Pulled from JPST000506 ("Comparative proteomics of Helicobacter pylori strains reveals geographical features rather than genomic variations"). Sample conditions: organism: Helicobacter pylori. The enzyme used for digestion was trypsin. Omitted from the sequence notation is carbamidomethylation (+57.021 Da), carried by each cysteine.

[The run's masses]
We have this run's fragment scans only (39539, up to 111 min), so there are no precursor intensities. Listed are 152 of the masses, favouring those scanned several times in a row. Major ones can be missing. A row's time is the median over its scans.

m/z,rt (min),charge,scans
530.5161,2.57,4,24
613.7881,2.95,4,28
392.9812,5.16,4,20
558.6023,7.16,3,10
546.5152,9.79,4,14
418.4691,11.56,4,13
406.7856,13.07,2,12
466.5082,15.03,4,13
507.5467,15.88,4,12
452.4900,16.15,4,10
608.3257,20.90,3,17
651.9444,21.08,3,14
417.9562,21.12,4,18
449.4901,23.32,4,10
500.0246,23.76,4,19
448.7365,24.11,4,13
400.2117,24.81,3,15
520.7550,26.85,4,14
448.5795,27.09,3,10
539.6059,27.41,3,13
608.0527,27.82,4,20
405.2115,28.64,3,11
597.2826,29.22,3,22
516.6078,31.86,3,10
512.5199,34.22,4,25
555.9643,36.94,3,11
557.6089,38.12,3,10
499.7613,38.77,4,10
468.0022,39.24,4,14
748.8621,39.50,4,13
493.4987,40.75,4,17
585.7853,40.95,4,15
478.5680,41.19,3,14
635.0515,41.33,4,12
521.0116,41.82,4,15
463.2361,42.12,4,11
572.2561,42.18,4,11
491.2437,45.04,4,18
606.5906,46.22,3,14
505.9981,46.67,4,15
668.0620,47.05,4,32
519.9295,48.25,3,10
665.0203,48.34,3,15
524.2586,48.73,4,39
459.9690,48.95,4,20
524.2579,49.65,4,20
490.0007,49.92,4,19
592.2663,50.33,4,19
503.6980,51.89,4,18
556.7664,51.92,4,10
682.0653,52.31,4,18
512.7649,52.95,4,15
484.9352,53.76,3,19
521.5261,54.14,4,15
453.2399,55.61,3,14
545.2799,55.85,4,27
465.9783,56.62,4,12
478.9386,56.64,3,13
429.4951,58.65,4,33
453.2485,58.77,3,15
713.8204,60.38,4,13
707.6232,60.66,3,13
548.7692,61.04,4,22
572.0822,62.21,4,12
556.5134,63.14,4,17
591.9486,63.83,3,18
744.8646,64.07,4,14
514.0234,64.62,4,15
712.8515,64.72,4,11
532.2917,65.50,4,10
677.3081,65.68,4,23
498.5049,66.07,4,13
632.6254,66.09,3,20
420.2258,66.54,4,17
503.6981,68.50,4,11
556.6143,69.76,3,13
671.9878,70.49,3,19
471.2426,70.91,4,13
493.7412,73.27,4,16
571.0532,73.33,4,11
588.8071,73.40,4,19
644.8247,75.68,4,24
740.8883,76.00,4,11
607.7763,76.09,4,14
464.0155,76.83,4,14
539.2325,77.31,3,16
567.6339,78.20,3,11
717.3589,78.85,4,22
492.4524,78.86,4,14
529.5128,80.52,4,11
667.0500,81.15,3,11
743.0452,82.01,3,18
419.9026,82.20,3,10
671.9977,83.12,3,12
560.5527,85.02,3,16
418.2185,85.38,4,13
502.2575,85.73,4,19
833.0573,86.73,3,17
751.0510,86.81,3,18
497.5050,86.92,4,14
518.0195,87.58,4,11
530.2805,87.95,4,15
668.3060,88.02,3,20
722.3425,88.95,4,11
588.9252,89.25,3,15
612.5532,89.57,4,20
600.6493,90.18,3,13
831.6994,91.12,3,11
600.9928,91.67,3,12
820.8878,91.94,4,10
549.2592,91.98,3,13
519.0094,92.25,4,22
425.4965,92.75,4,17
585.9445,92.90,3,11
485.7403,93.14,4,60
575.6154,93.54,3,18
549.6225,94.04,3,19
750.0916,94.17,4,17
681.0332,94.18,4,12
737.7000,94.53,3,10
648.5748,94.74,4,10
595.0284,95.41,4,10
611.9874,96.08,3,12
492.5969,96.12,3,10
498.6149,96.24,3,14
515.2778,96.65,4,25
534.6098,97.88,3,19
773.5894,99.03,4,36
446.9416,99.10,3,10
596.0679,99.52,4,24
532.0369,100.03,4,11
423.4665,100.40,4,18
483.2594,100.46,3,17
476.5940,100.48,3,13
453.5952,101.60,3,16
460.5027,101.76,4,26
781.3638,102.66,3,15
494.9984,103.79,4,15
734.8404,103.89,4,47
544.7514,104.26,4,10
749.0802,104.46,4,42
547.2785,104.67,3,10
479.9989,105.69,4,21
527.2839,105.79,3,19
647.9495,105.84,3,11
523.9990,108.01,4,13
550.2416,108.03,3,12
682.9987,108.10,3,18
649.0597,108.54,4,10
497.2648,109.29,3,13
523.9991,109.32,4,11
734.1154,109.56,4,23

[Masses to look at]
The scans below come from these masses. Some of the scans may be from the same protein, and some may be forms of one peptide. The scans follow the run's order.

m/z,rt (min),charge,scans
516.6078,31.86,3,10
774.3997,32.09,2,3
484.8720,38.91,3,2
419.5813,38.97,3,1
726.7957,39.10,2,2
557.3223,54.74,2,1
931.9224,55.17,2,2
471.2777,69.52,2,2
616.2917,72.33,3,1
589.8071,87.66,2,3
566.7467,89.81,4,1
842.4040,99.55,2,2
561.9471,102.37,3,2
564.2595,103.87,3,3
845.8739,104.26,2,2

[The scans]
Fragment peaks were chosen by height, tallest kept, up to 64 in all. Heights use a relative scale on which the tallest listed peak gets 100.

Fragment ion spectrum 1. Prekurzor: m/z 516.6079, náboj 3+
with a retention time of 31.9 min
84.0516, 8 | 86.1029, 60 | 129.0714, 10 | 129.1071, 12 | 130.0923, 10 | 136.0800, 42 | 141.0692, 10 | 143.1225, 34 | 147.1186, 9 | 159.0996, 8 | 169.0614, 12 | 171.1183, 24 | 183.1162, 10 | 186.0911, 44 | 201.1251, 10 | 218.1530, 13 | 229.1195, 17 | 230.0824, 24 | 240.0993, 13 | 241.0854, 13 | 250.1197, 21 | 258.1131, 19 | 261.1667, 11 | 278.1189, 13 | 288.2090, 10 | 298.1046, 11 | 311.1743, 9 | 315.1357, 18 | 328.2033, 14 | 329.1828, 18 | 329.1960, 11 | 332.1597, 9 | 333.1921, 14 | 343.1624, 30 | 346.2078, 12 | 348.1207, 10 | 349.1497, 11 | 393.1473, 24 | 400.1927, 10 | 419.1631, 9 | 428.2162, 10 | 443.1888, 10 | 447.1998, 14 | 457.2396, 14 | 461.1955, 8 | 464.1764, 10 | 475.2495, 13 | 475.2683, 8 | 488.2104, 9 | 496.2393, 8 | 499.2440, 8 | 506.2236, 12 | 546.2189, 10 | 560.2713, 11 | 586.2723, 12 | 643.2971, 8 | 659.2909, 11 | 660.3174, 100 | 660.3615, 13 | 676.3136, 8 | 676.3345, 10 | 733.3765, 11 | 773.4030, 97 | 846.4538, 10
Identified fragments:
* 147.1186 = y1+
* 218.1530 = y2+
* 346.2078 = y3+
* 475.2495 = y4+
* 660.3174 = y6+
* 773.4030 = y7+
* 171.1183 = b2+
* 676.3345 = b6+
* 201.1251 = y2-NH3+
* 328.2033 = y3-H2O+
* 329.1828 = y3-NH3+
* 457.2396 = y4-H2O+
* 229.1195 = y4-H2O++
* 586.2723 = y5-NH3+
* 643.2971 = y6-NH3+
* 428.2162 = y8-NH3++
* 496.2393 = b5-NH3+
* 659.2909 = b6-NH3+
* 143.1225 = a2+
* 315.1357 = internal-GQE
* 343.1624 = internal-LDN
* 393.1473 = internal-DNY
* 443.1888 = internal-GQEQ
* 506.2236 = internal-LDNY
ID: AVLDNYVIGQEQAK
Assignment confidence: confident, 99%

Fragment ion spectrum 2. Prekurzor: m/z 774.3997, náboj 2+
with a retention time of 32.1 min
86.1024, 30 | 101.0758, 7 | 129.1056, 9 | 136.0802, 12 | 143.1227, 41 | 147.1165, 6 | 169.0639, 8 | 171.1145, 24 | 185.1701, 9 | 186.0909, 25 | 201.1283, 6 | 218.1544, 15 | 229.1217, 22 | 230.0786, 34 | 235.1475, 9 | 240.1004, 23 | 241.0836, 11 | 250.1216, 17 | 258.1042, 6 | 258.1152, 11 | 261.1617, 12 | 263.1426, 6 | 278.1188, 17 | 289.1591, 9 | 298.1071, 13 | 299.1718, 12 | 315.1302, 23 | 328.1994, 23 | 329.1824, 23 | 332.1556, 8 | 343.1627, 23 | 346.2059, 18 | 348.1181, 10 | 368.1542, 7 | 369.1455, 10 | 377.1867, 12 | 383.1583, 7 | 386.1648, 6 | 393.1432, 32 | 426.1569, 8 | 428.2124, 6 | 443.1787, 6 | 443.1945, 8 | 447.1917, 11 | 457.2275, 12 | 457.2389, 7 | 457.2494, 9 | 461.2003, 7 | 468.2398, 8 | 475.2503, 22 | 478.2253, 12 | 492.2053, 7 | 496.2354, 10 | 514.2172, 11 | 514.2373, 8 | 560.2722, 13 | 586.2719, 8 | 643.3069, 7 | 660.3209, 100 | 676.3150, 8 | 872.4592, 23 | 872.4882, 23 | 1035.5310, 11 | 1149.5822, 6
The same neutral mass as scan 1, in a different charge state and at about the same time. Recurring here: that scan's b2+, y1+, y2+, y3+, y4+ and y6+.
Identified fragments:
* 147.1165 = y1+
* 218.1544 = y2+
* 346.2059 = y3+
* 475.2503 = y4+
* 660.3209 = y6+
* 872.4882 = y8+
* 1035.5310 = y9+
* 1149.5822 = y10+
* 171.1145 = b2+
* 676.3150 = b6+
* 201.1283 = y2-NH3+
* 328.1994 = y3-H2O+
* 329.1824 = y3-NH3+
* 457.2389 = y4-H2O+
* 586.2719 = y5-NH3+
* 643.3069 = y6-NH3+
* 496.2354 = b5-NH3+
* 143.1227 = a2+
* 299.1718 = internal-IGQ
* 315.1302 = internal-GQE
* 343.1627 = internal-LDN
* 368.1542 = internal-QEQ-H2O
* 377.1867 = internal-NYV
* 386.1648 = internal-QEQ
* 393.1432 = internal-DNY
* 428.2124 = internal-IGQE
* 492.2053 = internal-DNYV
ID: AVLDNYVIGQEQAK
Assignment confidence: confident, 99%

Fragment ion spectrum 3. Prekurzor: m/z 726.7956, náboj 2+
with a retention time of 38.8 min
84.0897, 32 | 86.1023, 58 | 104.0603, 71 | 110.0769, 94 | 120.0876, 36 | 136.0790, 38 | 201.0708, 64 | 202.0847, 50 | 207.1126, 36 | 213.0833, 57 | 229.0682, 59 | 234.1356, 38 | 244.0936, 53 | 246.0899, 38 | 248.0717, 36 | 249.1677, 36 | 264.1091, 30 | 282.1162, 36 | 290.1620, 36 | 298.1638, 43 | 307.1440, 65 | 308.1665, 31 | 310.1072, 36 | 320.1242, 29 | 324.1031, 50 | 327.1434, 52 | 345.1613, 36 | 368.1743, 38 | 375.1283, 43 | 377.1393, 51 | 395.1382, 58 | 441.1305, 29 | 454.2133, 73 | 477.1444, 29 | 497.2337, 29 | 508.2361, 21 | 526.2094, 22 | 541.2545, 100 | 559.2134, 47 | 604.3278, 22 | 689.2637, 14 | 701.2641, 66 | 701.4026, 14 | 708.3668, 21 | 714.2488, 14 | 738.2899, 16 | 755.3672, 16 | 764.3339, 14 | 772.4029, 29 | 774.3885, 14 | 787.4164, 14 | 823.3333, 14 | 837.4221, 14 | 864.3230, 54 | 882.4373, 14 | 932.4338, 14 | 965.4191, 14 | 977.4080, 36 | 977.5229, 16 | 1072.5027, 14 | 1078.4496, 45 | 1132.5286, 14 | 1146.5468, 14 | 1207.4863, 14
Identified fragments:
* 307.1440 = y2+
* 454.2133 = y3+
* 541.2545 = y4+
* 701.2641 = y5+
* 864.3230 = y6+
* 977.4080 = y7+
* 1078.4496 = y8+
* 1207.4863 = y9+
* 246.0899 = b2+
* 375.1283 = b3+
* 229.0682 = b2-NH3+
* 395.1382 = internal-CSF
ID: MNETLYCSFCK
Assignment confidence: confident, 99%

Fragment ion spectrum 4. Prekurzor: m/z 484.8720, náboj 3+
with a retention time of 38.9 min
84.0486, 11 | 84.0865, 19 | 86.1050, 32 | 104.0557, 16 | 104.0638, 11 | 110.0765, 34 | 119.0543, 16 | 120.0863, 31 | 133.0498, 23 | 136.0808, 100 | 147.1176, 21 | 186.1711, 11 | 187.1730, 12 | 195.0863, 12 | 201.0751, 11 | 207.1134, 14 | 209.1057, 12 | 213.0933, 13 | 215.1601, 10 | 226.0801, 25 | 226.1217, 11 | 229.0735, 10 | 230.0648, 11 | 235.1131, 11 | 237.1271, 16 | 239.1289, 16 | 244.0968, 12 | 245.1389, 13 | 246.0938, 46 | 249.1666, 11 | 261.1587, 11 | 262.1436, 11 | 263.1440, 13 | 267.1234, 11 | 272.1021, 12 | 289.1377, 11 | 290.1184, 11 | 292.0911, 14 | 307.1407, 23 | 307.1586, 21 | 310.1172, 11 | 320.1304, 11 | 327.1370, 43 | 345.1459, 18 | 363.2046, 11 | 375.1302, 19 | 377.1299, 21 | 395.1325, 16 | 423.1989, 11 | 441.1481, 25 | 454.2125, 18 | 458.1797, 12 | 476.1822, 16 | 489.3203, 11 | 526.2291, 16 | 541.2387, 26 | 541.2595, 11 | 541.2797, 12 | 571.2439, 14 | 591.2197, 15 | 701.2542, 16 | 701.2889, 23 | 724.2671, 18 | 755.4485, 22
The same neutral mass as scan 3, at another charge and at about the same time. Recurring here: that scan's b2+, b3+, y2+ and y3+.
Identified fragments:
* 147.1176 = y1+
* 307.1407 = y2+
* 454.2125 = y3+
* 541.2387 = y4+
* 701.2889 = y5+
* 246.0938 = b2+
* 375.1302 = b3+
* 476.1822 = b4+
* 289.1377 = y2-H2O+
* 290.1184 = y2-NH3+
* 458.1797 = b4-H2O+
* 571.2439 = b5-H2O+
* 345.1459 = internal-NET
* 377.1299 = internal-CSF-H2O
* 395.1325 = internal-CSF
* 104.0557 = immonium M
ID: MNETLYCSFCK
Assignment confidence: confident, 99%

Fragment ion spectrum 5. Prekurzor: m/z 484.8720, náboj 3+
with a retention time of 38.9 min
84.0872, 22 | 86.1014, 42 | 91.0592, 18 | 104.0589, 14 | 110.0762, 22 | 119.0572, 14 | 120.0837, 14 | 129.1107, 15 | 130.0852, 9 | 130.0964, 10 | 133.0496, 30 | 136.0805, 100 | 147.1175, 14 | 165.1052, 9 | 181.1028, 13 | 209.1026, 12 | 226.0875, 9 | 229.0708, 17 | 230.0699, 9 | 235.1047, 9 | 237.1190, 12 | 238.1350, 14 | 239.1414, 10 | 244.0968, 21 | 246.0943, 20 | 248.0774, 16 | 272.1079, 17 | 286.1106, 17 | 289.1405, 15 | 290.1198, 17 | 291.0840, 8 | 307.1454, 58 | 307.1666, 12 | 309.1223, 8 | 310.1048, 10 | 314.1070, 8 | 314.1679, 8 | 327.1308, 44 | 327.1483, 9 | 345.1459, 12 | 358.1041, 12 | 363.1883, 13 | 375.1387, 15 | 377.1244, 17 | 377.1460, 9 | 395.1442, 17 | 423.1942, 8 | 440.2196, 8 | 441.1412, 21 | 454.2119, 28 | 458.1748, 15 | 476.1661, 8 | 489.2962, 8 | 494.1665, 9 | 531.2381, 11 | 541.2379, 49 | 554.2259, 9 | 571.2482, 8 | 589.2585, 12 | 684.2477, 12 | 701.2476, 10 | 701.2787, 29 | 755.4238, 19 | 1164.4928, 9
Same precursor as scan 4 and at about the same time. The peaks in common include scan 4's b2+, b3+, y1+, y2+, y3+, y4+ and y5+.
Identified fragments:
* 147.1175 = y1+
* 307.1454 = y2+
* 454.2119 = y3+
* 541.2379 = y4+
* 701.2787 = y5+
* 246.0943 = b2+
* 375.1387 = b3+
* 476.1661 = b4+
* 589.2585 = b5+
* 130.0852 = y1-NH3+
* 290.1198 = y2-NH3+
* 684.2477 = y5-NH3+
* 531.2381 = y8-NH3++
* 229.0708 = b2-NH3+
* 358.1041 = b3-NH3+
* 458.1748 = b4-H2O+
* 571.2482 = b5-H2O+
* 327.1308 = internal-NET-H2O
* 345.1459 = internal-NET
* 377.1244 = internal-CSF-H2O
* 395.1442 = internal-CSF
* 120.0837 = immonium F
ID: MNETLYCSFCK
Assignment confidence: confident, 99%

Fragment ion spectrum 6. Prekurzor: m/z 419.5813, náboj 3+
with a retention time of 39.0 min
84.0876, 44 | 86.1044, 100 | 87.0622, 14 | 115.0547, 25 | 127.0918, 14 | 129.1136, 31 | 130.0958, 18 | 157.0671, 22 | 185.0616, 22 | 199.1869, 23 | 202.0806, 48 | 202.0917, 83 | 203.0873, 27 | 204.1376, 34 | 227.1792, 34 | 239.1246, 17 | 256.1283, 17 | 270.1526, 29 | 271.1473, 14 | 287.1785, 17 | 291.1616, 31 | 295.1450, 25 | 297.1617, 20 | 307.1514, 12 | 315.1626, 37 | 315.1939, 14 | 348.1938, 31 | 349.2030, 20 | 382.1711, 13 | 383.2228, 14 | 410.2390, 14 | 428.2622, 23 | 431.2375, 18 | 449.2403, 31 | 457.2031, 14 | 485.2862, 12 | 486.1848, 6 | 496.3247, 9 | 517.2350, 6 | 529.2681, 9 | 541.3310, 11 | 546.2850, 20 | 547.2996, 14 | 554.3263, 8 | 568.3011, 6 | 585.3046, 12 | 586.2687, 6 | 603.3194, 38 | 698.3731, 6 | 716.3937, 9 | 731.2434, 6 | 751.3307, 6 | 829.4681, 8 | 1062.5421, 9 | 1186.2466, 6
Identified fragments:
* 204.1376 = y2+
* 291.1616 = y3+
* 348.1938 = y4+
* 449.2403 = y5+
* 546.2850 = y6+
* 603.3194 = y7+
* 716.3937 = y8+
* 829.4681 = y9+
* 202.0806 = b2+
* 315.1626 = b3+
* 428.2622 = b4+
* 541.3310 = b5+
* 431.2375 = y5-H2O+
* 529.2681 = y6-NH3+
* 585.3046 = y7-H2O+
* 586.2687 = y7-NH3+
* 698.3731 = y8-H2O+
* 185.0616 = b2-NH3+
* 297.1617 = b3-H2O+
* 410.2390 = b4-H2O+
* 287.1785 = a3+
* 256.1283 = internal-GPT
ID: SNILLIGPTGSGK
Assignment confidence: confident, 99%

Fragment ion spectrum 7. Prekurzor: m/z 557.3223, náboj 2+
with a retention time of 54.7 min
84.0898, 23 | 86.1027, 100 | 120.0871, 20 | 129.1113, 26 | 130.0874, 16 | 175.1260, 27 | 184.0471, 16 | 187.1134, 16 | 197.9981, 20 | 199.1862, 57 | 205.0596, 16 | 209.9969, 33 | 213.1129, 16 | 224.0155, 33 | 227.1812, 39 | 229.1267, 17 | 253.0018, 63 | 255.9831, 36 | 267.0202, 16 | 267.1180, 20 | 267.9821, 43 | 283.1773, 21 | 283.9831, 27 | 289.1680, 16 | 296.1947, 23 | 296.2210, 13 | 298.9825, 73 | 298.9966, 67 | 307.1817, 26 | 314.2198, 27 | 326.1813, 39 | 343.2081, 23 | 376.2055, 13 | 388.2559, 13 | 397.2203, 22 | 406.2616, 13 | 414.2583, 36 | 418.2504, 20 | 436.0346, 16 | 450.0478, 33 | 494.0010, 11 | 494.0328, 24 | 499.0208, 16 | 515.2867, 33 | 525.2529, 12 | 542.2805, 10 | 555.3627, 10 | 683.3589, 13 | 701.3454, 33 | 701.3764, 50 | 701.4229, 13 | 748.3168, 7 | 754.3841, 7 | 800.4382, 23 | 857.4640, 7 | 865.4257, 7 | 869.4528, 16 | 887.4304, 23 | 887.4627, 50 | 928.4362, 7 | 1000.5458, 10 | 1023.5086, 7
Identified fragments:
* 343.2081 = y3+
* 414.2583 = y4+
* 515.2867 = y5+
* 701.3764 = y6+
* 800.4382 = y7+
* 887.4627 = y8+
* 1000.5458 = y9+
* 227.1812 = b2+
* 314.2198 = b3+
* 229.1267 = y2-NH3+
* 326.1813 = y3-NH3+
* 397.2203 = y4-NH3+
* 683.3589 = y6-H2O+
* 869.4528 = y8-H2O+
* 296.1947 = b3-H2O+
* 199.1862 = a2+
* 129.1113 = immonium R
ID: LLSVWTAPAR
Assignment confidence: confident, 99%

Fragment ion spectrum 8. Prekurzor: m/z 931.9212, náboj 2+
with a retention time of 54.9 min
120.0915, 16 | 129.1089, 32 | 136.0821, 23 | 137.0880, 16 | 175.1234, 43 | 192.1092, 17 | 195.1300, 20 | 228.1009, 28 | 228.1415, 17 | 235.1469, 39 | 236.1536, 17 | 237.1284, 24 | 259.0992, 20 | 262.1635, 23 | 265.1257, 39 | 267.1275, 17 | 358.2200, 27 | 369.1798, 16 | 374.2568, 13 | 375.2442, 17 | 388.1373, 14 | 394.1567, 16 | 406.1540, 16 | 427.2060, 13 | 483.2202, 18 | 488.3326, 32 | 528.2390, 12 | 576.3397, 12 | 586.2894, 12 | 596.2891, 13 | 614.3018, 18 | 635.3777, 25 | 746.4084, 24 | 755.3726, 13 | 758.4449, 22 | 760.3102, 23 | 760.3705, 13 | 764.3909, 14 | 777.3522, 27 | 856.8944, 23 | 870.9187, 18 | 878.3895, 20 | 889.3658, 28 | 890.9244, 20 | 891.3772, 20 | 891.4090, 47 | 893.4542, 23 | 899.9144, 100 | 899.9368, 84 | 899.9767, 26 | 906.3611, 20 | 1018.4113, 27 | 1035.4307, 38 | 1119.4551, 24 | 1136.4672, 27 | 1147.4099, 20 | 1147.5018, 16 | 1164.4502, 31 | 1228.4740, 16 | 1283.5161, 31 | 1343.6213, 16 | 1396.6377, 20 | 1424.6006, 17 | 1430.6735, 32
Identified fragments:
* 175.1234 = y1+
* 375.2442 = y3+
* 488.3326 = y4+
* 635.3777 = y5+
* 893.4542 = y7+
* 1343.6213 = y11+
* 1430.6735 = y12+
* 1228.4740 = b10+
* 358.2200 = y3-NH3+
* 746.4084 = y6-H2O+
* 777.3522 = b7-CH4SO+
* 1035.4307 = b9-CH4SO+
* 129.1089 = a1+
* 899.9368 = prec-CH4SO++
ID: RM(+15.99)ESSAYEEEFLLSR
Assignment confidence: confident, 99%

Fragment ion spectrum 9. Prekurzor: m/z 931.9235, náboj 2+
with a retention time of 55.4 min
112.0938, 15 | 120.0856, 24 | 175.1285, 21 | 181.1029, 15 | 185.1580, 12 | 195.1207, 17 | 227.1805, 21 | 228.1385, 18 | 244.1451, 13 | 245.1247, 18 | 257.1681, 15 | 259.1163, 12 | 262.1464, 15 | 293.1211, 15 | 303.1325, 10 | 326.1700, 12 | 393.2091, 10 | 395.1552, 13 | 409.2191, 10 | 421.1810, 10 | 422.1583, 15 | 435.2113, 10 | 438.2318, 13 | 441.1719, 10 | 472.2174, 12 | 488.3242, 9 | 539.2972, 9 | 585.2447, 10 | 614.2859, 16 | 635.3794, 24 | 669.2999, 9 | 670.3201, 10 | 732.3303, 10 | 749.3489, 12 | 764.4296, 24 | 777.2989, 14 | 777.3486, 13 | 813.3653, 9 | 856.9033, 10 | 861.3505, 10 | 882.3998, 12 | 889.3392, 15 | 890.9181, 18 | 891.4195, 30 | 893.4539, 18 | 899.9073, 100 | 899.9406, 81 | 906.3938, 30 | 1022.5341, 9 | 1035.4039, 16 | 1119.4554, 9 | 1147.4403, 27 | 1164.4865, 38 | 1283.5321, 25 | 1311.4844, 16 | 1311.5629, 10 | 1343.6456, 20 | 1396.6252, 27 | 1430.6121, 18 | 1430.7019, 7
Same precursor as scan 8. Recurring here: scan 8's y4+, y5+, y7+, y11+ and y12+.
Identified fragments:
* 262.1464 = y2+
* 488.3242 = y4+
* 635.3794 = y5+
* 764.4296 = y6+
* 893.4539 = y7+
* 1022.5341 = y8+
* 1343.6456 = y11+
* 1430.7019 = y12+
* 421.1810 = b7++
* 244.1451 = y2-H2O+
* 245.1247 = y2-NH3+
* 438.2318 = y7-H2O++
* 614.2859 = b6-CH4SO+
* 777.3486 = b7-CH4SO+
* 906.3938 = b8-CH4SO+
* 1164.4865 = b10-CH4SO+
* 1311.5629 = b11-CH4SO+
* 899.9406 = prec-CH4SO++
ID: RM(+15.99)ESSAYEEEFLLSR
Assignment confidence: confident, 99%

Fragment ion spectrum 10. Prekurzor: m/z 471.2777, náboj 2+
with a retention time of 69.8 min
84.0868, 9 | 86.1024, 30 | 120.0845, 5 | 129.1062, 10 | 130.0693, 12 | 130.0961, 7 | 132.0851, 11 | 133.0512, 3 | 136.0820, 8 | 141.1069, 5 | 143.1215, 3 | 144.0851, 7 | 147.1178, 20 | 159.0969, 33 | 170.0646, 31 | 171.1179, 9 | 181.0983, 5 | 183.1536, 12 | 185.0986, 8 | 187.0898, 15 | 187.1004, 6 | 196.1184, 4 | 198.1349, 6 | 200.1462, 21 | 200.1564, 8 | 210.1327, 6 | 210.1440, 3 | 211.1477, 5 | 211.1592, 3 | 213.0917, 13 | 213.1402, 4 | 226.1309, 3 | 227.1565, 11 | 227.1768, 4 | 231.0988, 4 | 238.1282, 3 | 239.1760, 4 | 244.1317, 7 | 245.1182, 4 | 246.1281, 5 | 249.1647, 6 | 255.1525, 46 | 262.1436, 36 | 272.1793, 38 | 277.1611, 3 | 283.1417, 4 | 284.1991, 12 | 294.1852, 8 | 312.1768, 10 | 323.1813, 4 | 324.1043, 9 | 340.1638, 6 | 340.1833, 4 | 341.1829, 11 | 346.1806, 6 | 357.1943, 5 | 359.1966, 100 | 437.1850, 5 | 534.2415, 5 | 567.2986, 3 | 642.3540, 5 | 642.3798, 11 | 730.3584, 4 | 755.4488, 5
Identified fragments:
* 147.1178 = y1+
* 262.1436 = y2+
* 359.1966 = y3+
* 642.3798 = y6+
* 755.4488 = y7+
* 357.1943 = b3+
* 129.1062 = y1-H2O+
* 244.1317 = y2-H2O+
* 245.1182 = y2-NH3+
* 341.1829 = y3-H2O+
* 159.0969 = a1+
* 272.1793 = a2+
* 284.1991 = internal-IGI
ID: WIGIIPDK
Assignment confidence: confident, 99%

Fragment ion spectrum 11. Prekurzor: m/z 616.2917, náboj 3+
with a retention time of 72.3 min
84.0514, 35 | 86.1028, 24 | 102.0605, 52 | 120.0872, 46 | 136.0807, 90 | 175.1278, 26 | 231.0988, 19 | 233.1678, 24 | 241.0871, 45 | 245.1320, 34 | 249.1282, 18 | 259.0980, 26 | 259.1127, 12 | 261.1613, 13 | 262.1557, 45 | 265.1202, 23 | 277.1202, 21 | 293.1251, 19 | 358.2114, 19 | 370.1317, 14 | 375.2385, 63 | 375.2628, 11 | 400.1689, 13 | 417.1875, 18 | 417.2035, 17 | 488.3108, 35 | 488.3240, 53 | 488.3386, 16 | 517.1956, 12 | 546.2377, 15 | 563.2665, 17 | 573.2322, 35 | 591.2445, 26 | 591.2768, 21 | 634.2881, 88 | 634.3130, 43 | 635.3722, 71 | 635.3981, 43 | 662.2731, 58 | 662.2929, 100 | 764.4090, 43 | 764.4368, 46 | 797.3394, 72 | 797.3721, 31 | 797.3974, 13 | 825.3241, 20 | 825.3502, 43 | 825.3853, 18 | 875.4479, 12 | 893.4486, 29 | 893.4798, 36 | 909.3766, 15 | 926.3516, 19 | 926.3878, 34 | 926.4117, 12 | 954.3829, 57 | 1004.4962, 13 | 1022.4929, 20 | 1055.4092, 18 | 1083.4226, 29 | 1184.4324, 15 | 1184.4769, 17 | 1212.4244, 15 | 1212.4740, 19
Relative to scan 8, this peptide measures about 15.97 Da lighter. Recurring here: scan 8's y3+ and y4+. Shifted by that mass: that scan's b10+ to 1212.4740.
Identified fragments:
* 262.1557 = y2+
* 375.2385 = y3+
* 488.3240 = y4+
* 635.3981 = y5+
* 764.4368 = y6+
* 893.4798 = y7+
* 1022.4929 = y8+
* 417.1875 = b3+
* 591.2445 = b5+
* 662.2929 = b6+
* 825.3502 = b7+
* 954.3829 = b8+
* 1083.4226 = b9+
* 1212.4740 = b10+
* 245.1320 = y2-NH3+
* 358.2114 = y3-NH3+
* 875.4479 = y7-H2O+
* 1004.4962 = y8-H2O+
* 400.1689 = b3-NH3+
* 573.2322 = b5-H2O+
* 563.2665 = a5+
* 634.2881 = a6+
* 926.4117 = a8+
* 1184.4769 = a10+
ID: RMESSAYEEEFLLSR
Assignment confidence: confident, 99%

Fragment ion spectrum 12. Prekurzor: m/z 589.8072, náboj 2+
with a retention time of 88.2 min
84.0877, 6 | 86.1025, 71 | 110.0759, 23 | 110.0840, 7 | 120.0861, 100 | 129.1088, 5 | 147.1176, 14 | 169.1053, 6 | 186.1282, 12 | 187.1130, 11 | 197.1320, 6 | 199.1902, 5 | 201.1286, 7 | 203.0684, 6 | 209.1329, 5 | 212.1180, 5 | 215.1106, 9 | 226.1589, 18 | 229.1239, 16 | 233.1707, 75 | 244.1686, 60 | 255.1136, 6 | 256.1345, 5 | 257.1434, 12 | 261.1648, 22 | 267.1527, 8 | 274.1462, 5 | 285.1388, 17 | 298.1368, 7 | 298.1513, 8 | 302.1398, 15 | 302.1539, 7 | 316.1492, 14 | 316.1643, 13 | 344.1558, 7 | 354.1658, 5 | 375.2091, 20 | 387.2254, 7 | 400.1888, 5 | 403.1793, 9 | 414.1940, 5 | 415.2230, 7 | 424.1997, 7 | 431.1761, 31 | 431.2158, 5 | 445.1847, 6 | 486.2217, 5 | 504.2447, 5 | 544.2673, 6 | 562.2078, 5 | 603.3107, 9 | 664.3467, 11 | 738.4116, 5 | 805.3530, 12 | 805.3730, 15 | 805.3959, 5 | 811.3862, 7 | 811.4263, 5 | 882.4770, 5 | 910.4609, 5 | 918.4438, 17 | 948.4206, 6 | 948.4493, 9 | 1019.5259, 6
Identified fragments:
* 147.1176 = y1+
* 244.1686 = y2+
* 375.2091 = y3+
* 504.2447 = y4+
* 603.3107 = y5+
* 302.1539 = y5++
* 805.3730 = y7+
* 403.1793 = y7++
* 918.4438 = y8+
* 261.1648 = b2+
* 486.2217 = y4-H2O+
* 233.1707 = a2+
* 298.1368 = internal-ISD-H2O
* 316.1492 = internal-ISD
* 415.2230 = internal-ISDV
* 431.1761 = internal-SDVE
ID: FIISDVEMPK
Assignment confidence: confident, 99%

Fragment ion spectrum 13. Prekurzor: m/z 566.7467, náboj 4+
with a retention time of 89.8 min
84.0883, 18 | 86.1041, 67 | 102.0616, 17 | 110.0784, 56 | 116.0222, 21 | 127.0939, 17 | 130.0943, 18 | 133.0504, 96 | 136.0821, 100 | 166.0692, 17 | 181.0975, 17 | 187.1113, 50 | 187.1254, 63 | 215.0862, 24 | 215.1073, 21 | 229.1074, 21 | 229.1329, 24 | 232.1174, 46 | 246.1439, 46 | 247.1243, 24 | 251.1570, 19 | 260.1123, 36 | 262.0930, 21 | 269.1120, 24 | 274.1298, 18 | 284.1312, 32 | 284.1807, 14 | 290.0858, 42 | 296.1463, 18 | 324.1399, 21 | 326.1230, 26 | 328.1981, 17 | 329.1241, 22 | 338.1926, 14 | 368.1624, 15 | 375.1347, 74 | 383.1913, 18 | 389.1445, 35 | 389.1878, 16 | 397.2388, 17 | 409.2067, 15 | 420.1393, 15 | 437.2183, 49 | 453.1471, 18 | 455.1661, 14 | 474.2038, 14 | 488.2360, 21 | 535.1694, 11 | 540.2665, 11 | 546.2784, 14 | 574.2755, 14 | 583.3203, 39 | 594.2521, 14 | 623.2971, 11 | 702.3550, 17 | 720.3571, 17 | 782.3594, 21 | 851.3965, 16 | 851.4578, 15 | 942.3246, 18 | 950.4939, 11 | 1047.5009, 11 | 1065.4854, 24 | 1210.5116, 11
Identified fragments:
* 284.1807 = y2+
* 583.3203 = y5+
* 720.3571 = y6+
* 851.3965 = y7+
* 950.4939 = y8+
* 1065.4854 = y9+
* 215.1073 = b2+
* 375.1347 = b3+
* 474.2038 = b4+
* 702.3550 = y6-H2O+
* 1047.5009 = y9-H2O+
* 187.1113 = a2+
ID: DVCVCEYCIDVMHGELHK
Assignment confidence: confident, 99%

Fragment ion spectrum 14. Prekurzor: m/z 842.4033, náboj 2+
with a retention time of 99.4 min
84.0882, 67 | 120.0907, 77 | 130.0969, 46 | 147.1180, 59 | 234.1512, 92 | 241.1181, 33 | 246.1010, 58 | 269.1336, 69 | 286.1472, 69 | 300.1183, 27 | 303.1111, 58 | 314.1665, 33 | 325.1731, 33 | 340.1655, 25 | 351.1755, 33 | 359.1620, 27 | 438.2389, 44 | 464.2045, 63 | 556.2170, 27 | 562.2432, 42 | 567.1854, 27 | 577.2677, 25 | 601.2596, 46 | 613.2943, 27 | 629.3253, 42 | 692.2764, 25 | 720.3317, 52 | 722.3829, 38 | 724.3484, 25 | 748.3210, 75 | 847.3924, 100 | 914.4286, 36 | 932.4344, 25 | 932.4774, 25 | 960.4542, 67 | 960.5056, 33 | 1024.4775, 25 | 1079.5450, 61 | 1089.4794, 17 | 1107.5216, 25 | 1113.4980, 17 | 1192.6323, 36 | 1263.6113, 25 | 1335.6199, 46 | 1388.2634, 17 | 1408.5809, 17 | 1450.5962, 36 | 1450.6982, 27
Identified fragments:
* 147.1180 = y1+
* 234.1512 = y2+
* 464.2045 = y4+
* 577.2677 = y5+
* 724.3484 = y6+
* 286.1472 = b2+
* 562.2432 = b4+
* 748.3210 = b6+
* 847.3924 = b7+
* 960.4542 = b8+
* 1107.5216 = b9+
* 1335.6199 = b11+
* 1450.6982 = b12+
* 269.1336 = b2-NH3+
* 601.2596 = b5-H2O+
* 720.3317 = a6+
* 932.4774 = a8+
* 1079.5450 = a9+
ID: ERFEGEVLFLDDSK
Assignment confidence: confident, 99%

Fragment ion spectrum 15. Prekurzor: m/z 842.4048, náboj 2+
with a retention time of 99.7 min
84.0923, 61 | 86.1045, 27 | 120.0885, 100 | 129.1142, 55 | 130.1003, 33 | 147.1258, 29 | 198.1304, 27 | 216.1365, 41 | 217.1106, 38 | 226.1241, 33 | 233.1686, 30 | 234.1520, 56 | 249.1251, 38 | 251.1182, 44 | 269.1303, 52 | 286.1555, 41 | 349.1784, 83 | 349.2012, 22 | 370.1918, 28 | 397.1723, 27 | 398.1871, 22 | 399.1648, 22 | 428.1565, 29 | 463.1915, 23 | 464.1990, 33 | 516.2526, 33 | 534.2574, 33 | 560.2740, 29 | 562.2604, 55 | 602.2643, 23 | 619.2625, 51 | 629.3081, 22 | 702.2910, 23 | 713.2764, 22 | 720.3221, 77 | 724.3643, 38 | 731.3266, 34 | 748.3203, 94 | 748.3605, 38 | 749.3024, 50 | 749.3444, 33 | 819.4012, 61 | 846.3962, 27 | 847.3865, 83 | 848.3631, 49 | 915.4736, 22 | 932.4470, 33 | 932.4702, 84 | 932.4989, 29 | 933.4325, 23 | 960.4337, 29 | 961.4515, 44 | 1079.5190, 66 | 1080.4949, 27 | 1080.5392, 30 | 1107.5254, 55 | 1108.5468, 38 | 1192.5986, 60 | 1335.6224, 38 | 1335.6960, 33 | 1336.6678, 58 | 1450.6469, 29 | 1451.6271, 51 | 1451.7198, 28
Same precursor as scan 14 and at about the same time. Shared peaks include that scan's b2+, b6+, b7+, b9+, b11+, y2+, y4+ and y6+.
Identified fragments:
* 234.1520 = y2+
* 349.1784 = y3+
* 464.1990 = y4+
* 724.3643 = y6+
* 286.1555 = b2+
* 562.2604 = b4+
* 619.2625 = b5+
* 748.3203 = b6+
* 847.3865 = b7+
* 1107.5254 = b9+
* 1335.6224 = b11+
* 1450.6469 = b12+
* 216.1365 = y2-H2O+
* 217.1106 = y2-NH3+
* 560.2740 = y5-NH3+
* 819.4012 = y7-H2O+
* 269.1303 = b2-NH3+
* 602.2643 = b5-NH3+
* 731.3266 = b6-NH3+
* 534.2574 = a4+
* 720.3221 = a6+
* 129.1142 = immonium R
* 1108.5468 = b9+ iso1
* 1451.6271 = b12+ iso1
ID: ERFEGEVLFLDDSK
Assignment confidence: confident, 98%

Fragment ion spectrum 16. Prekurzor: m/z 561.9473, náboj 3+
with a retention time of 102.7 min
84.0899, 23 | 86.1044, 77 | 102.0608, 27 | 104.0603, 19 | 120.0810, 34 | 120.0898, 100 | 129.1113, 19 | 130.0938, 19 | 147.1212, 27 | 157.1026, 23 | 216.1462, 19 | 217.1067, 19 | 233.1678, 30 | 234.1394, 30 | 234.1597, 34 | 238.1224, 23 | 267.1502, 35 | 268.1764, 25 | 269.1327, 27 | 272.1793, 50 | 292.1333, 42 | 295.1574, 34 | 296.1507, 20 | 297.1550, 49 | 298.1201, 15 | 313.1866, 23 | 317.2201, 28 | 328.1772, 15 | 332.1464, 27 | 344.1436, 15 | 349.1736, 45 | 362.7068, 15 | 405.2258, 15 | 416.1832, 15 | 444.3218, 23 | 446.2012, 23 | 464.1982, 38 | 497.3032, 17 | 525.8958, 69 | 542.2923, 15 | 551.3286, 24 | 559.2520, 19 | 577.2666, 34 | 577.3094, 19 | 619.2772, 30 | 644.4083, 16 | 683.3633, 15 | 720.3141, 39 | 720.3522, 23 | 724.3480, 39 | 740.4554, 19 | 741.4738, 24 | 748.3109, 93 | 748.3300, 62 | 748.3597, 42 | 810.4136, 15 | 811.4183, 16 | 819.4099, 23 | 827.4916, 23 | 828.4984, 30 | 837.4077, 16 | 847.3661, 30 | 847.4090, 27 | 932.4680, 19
The same neutral mass as scan 15, in a different charge state, but 3 min later. The peaks in common include scan 15's b5+, b6+, y3+, y4+ and y6+.
Identified fragments:
* 234.1394 = y2+
* 349.1736 = y3+
* 464.1982 = y4+
* 577.2666 = y5+
* 724.3480 = y6+
* 837.4077 = y7+
* 217.1067 = b3++
* 619.2772 = b5+
* 748.3300 = b6+
* 847.4090 = b7+
* 332.1464 = y3-NH3+
* 446.2012 = y4-H2O+
* 559.2520 = y5-H2O+
* 819.4099 = y7-H2O+
* 269.1327 = b2-NH3+
* 416.1832 = b3-NH3+
* 405.2258 = a3+
* 344.1436 = internal-LDD
* 120.0810 = immonium F
* 129.1113 = immonium R
ID: ERFEGEVLFLDDSK
Assignment confidence: confident, 99%

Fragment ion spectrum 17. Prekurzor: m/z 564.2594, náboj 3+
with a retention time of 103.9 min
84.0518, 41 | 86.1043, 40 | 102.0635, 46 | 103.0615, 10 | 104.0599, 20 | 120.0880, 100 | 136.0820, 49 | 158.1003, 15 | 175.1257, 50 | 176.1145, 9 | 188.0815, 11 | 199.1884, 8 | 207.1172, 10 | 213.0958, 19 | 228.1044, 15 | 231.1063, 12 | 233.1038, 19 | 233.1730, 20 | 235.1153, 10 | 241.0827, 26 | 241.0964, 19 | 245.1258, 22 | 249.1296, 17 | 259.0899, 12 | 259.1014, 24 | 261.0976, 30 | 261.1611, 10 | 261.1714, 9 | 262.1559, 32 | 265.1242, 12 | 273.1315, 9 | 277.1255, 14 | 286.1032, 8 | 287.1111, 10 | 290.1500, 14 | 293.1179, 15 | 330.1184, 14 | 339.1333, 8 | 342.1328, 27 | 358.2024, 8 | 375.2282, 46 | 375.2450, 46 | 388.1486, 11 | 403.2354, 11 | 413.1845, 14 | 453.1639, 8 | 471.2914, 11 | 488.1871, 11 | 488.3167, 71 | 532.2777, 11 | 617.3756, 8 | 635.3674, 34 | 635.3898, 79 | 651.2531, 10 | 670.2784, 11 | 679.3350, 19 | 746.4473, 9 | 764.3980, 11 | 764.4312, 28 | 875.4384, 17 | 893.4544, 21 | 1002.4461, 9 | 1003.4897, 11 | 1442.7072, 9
Compared with scan 11, this peptide measures about 156.10 Da lighter. Shared peaks include scan 11's y2+, y3+, y4+, y5+ and y6+. Moved by the same mass: that scan's b3+ to 261.0976 (b2+ here).
Identified fragments:
* 175.1257 = y1+
* 262.1559 = y2+
* 375.2282 = y3+
* 488.3167 = y4+
* 635.3898 = y5+
* 764.4312 = y6+
* 893.4544 = y7+
* 261.0976 = b2+
* 245.1258 = y2-NH3+
* 358.2024 = y3-NH3+
* 471.2914 = y4-NH3+
* 617.3756 = y5-H2O+
* 746.4473 = y6-H2O+
* 875.4384 = y7-H2O+
* 330.1184 = b3-H2O+
* 488.1871 = b5-H2O+
* 651.2531 = b6-H2O+
* 233.1038 = a2+
ID: MESSAYEEEFLLSR
Assignment confidence: confident, 99%

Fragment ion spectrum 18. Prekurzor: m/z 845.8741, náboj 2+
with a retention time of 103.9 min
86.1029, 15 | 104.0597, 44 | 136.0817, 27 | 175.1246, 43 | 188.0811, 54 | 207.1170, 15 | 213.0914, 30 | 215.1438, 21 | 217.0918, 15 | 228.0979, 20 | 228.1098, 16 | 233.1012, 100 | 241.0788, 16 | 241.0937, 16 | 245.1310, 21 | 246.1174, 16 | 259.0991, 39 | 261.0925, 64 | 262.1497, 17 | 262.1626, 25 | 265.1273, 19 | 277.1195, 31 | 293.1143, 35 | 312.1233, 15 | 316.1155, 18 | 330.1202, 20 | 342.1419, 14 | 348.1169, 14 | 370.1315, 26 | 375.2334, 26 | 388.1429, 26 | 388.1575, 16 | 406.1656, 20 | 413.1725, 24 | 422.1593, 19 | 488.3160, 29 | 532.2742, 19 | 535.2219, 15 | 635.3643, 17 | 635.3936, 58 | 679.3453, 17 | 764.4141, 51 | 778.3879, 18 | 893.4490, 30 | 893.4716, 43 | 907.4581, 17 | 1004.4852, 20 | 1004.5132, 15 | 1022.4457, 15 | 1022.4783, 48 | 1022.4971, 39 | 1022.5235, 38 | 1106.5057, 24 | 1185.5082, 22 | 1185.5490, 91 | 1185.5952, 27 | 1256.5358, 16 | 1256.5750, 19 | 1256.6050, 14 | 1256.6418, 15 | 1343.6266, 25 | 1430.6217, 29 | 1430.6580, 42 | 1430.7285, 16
Same neutral mass as scan 17, at another charge and at about the same time. Shared peaks include scan 17's b2+, y1+, y2+, y3+, y4+, y5+, y6+ and y7+.
Identified fragments:
* 175.1246 = y1+
* 262.1497 = y2+
* 375.2334 = y3+
* 488.3160 = y4+
* 635.3936 = y5+
* 764.4141 = y6+
* 893.4716 = y7+
* 1022.5235 = y8+
* 1185.5952 = y9+
* 1256.6050 = y10+
* 1343.6266 = y11+
* 1430.6580 = y12+
* 261.0925 = b2+
* 348.1169 = b3+
* 245.1310 = y2-NH3+
* 1004.5132 = y8-H2O+
* 330.1202 = b3-H2O+
* 233.1012 = a2+
* 388.1429 = internal-EEF-H2O
* 406.1656 = internal-EEF
* 422.1593 = internal-YEE
ID: MESSAYEEEFLLSR
Assignment confidence: confident, 99%

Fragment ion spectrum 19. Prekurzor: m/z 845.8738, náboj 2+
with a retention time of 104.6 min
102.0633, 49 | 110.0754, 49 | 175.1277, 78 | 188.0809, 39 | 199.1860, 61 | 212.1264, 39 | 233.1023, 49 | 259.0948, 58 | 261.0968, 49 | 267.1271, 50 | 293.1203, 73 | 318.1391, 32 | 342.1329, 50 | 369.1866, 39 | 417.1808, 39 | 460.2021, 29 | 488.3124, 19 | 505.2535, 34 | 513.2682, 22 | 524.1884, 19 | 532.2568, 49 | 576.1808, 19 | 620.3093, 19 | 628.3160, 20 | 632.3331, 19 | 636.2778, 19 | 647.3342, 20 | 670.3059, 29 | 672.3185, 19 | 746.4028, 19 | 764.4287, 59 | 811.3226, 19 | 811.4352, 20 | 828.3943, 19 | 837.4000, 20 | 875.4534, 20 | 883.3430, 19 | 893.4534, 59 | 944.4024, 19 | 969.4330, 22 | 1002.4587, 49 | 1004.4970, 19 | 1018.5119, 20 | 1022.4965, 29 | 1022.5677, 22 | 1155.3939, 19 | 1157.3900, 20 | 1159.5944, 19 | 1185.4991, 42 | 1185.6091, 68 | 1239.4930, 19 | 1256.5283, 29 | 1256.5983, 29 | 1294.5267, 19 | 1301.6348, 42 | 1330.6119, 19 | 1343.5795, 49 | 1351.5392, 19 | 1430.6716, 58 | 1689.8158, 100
Same precursor as scan 18. Recurring here: that scan's b2+, y4+, y6+, y7+, y9+, y10+ and y12+.
Identified fragments:
* 488.3124 = y4+
* 764.4287 = y6+
* 893.4534 = y7+
* 1022.4965 = y8+
* 1185.6091 = y9+
* 1256.5983 = y10+
* 1343.5795 = y11+
* 672.3185 = y11++
* 1430.6716 = y12+
* 261.0968 = b2+
* 746.4028 = y6-H2O+
* 875.4534 = y7-H2O+
* 1004.4970 = y8-H2O+
* 620.3093 = y10-NH3++
* 233.1023 = a2+
* 837.4000 = prec-NH3++
ID: MESSAYEEEFLLSR
Assignment confidence: confident, 99%

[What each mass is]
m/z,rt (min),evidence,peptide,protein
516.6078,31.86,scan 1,AVLDNYVIGQEQAK,clpX
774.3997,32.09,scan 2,AVLDNYVIGQEQAK,clpX
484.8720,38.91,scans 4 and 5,MNETLYCSFCK,clpX
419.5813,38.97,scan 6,SNILLIGPTGSGK,clpX
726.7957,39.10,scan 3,MNETLYCSFCK,clpX
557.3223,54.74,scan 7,LLSVWTAPAR,rplJ
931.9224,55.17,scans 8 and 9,RM(+15.99)ESSAYEEEFLLSR,clpX
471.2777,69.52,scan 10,WIGIIPDK,cheV3
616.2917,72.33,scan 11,RMESSAYEEEFLLSR,clpX
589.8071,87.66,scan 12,FIISDVEMPK,cheV3
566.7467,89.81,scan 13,DVCVCEYCIDVMHGELHK,clpX
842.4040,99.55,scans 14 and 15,ERFEGEVLFLDDSK,cheV3
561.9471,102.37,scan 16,ERFEGEVLFLDDSK,cheV3
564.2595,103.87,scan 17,MESSAYEEEFLLSR,clpX
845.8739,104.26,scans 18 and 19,MESSAYEEEFLLSR,clpX

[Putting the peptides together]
- Scans 1, 2, 3, 4, 5, 6, 8, 9, 11, 13, 17, 18 and 19: 6 peptides of ATP-dependent Clp protease ATP-binding subunit ClpX (clpX, Q9ZJL8). These scans cover residues 1-11, 32-49, 70-84, 93-106 and 149-161 of its 452 residues.
- Scans 10, 12, 14, 15 and 16: 3 peptides of Chemotaxis protein CheV3 (cheV3, O25154). These scans cover residues 79-86, 177-190 and 237-246 of its 311 residues.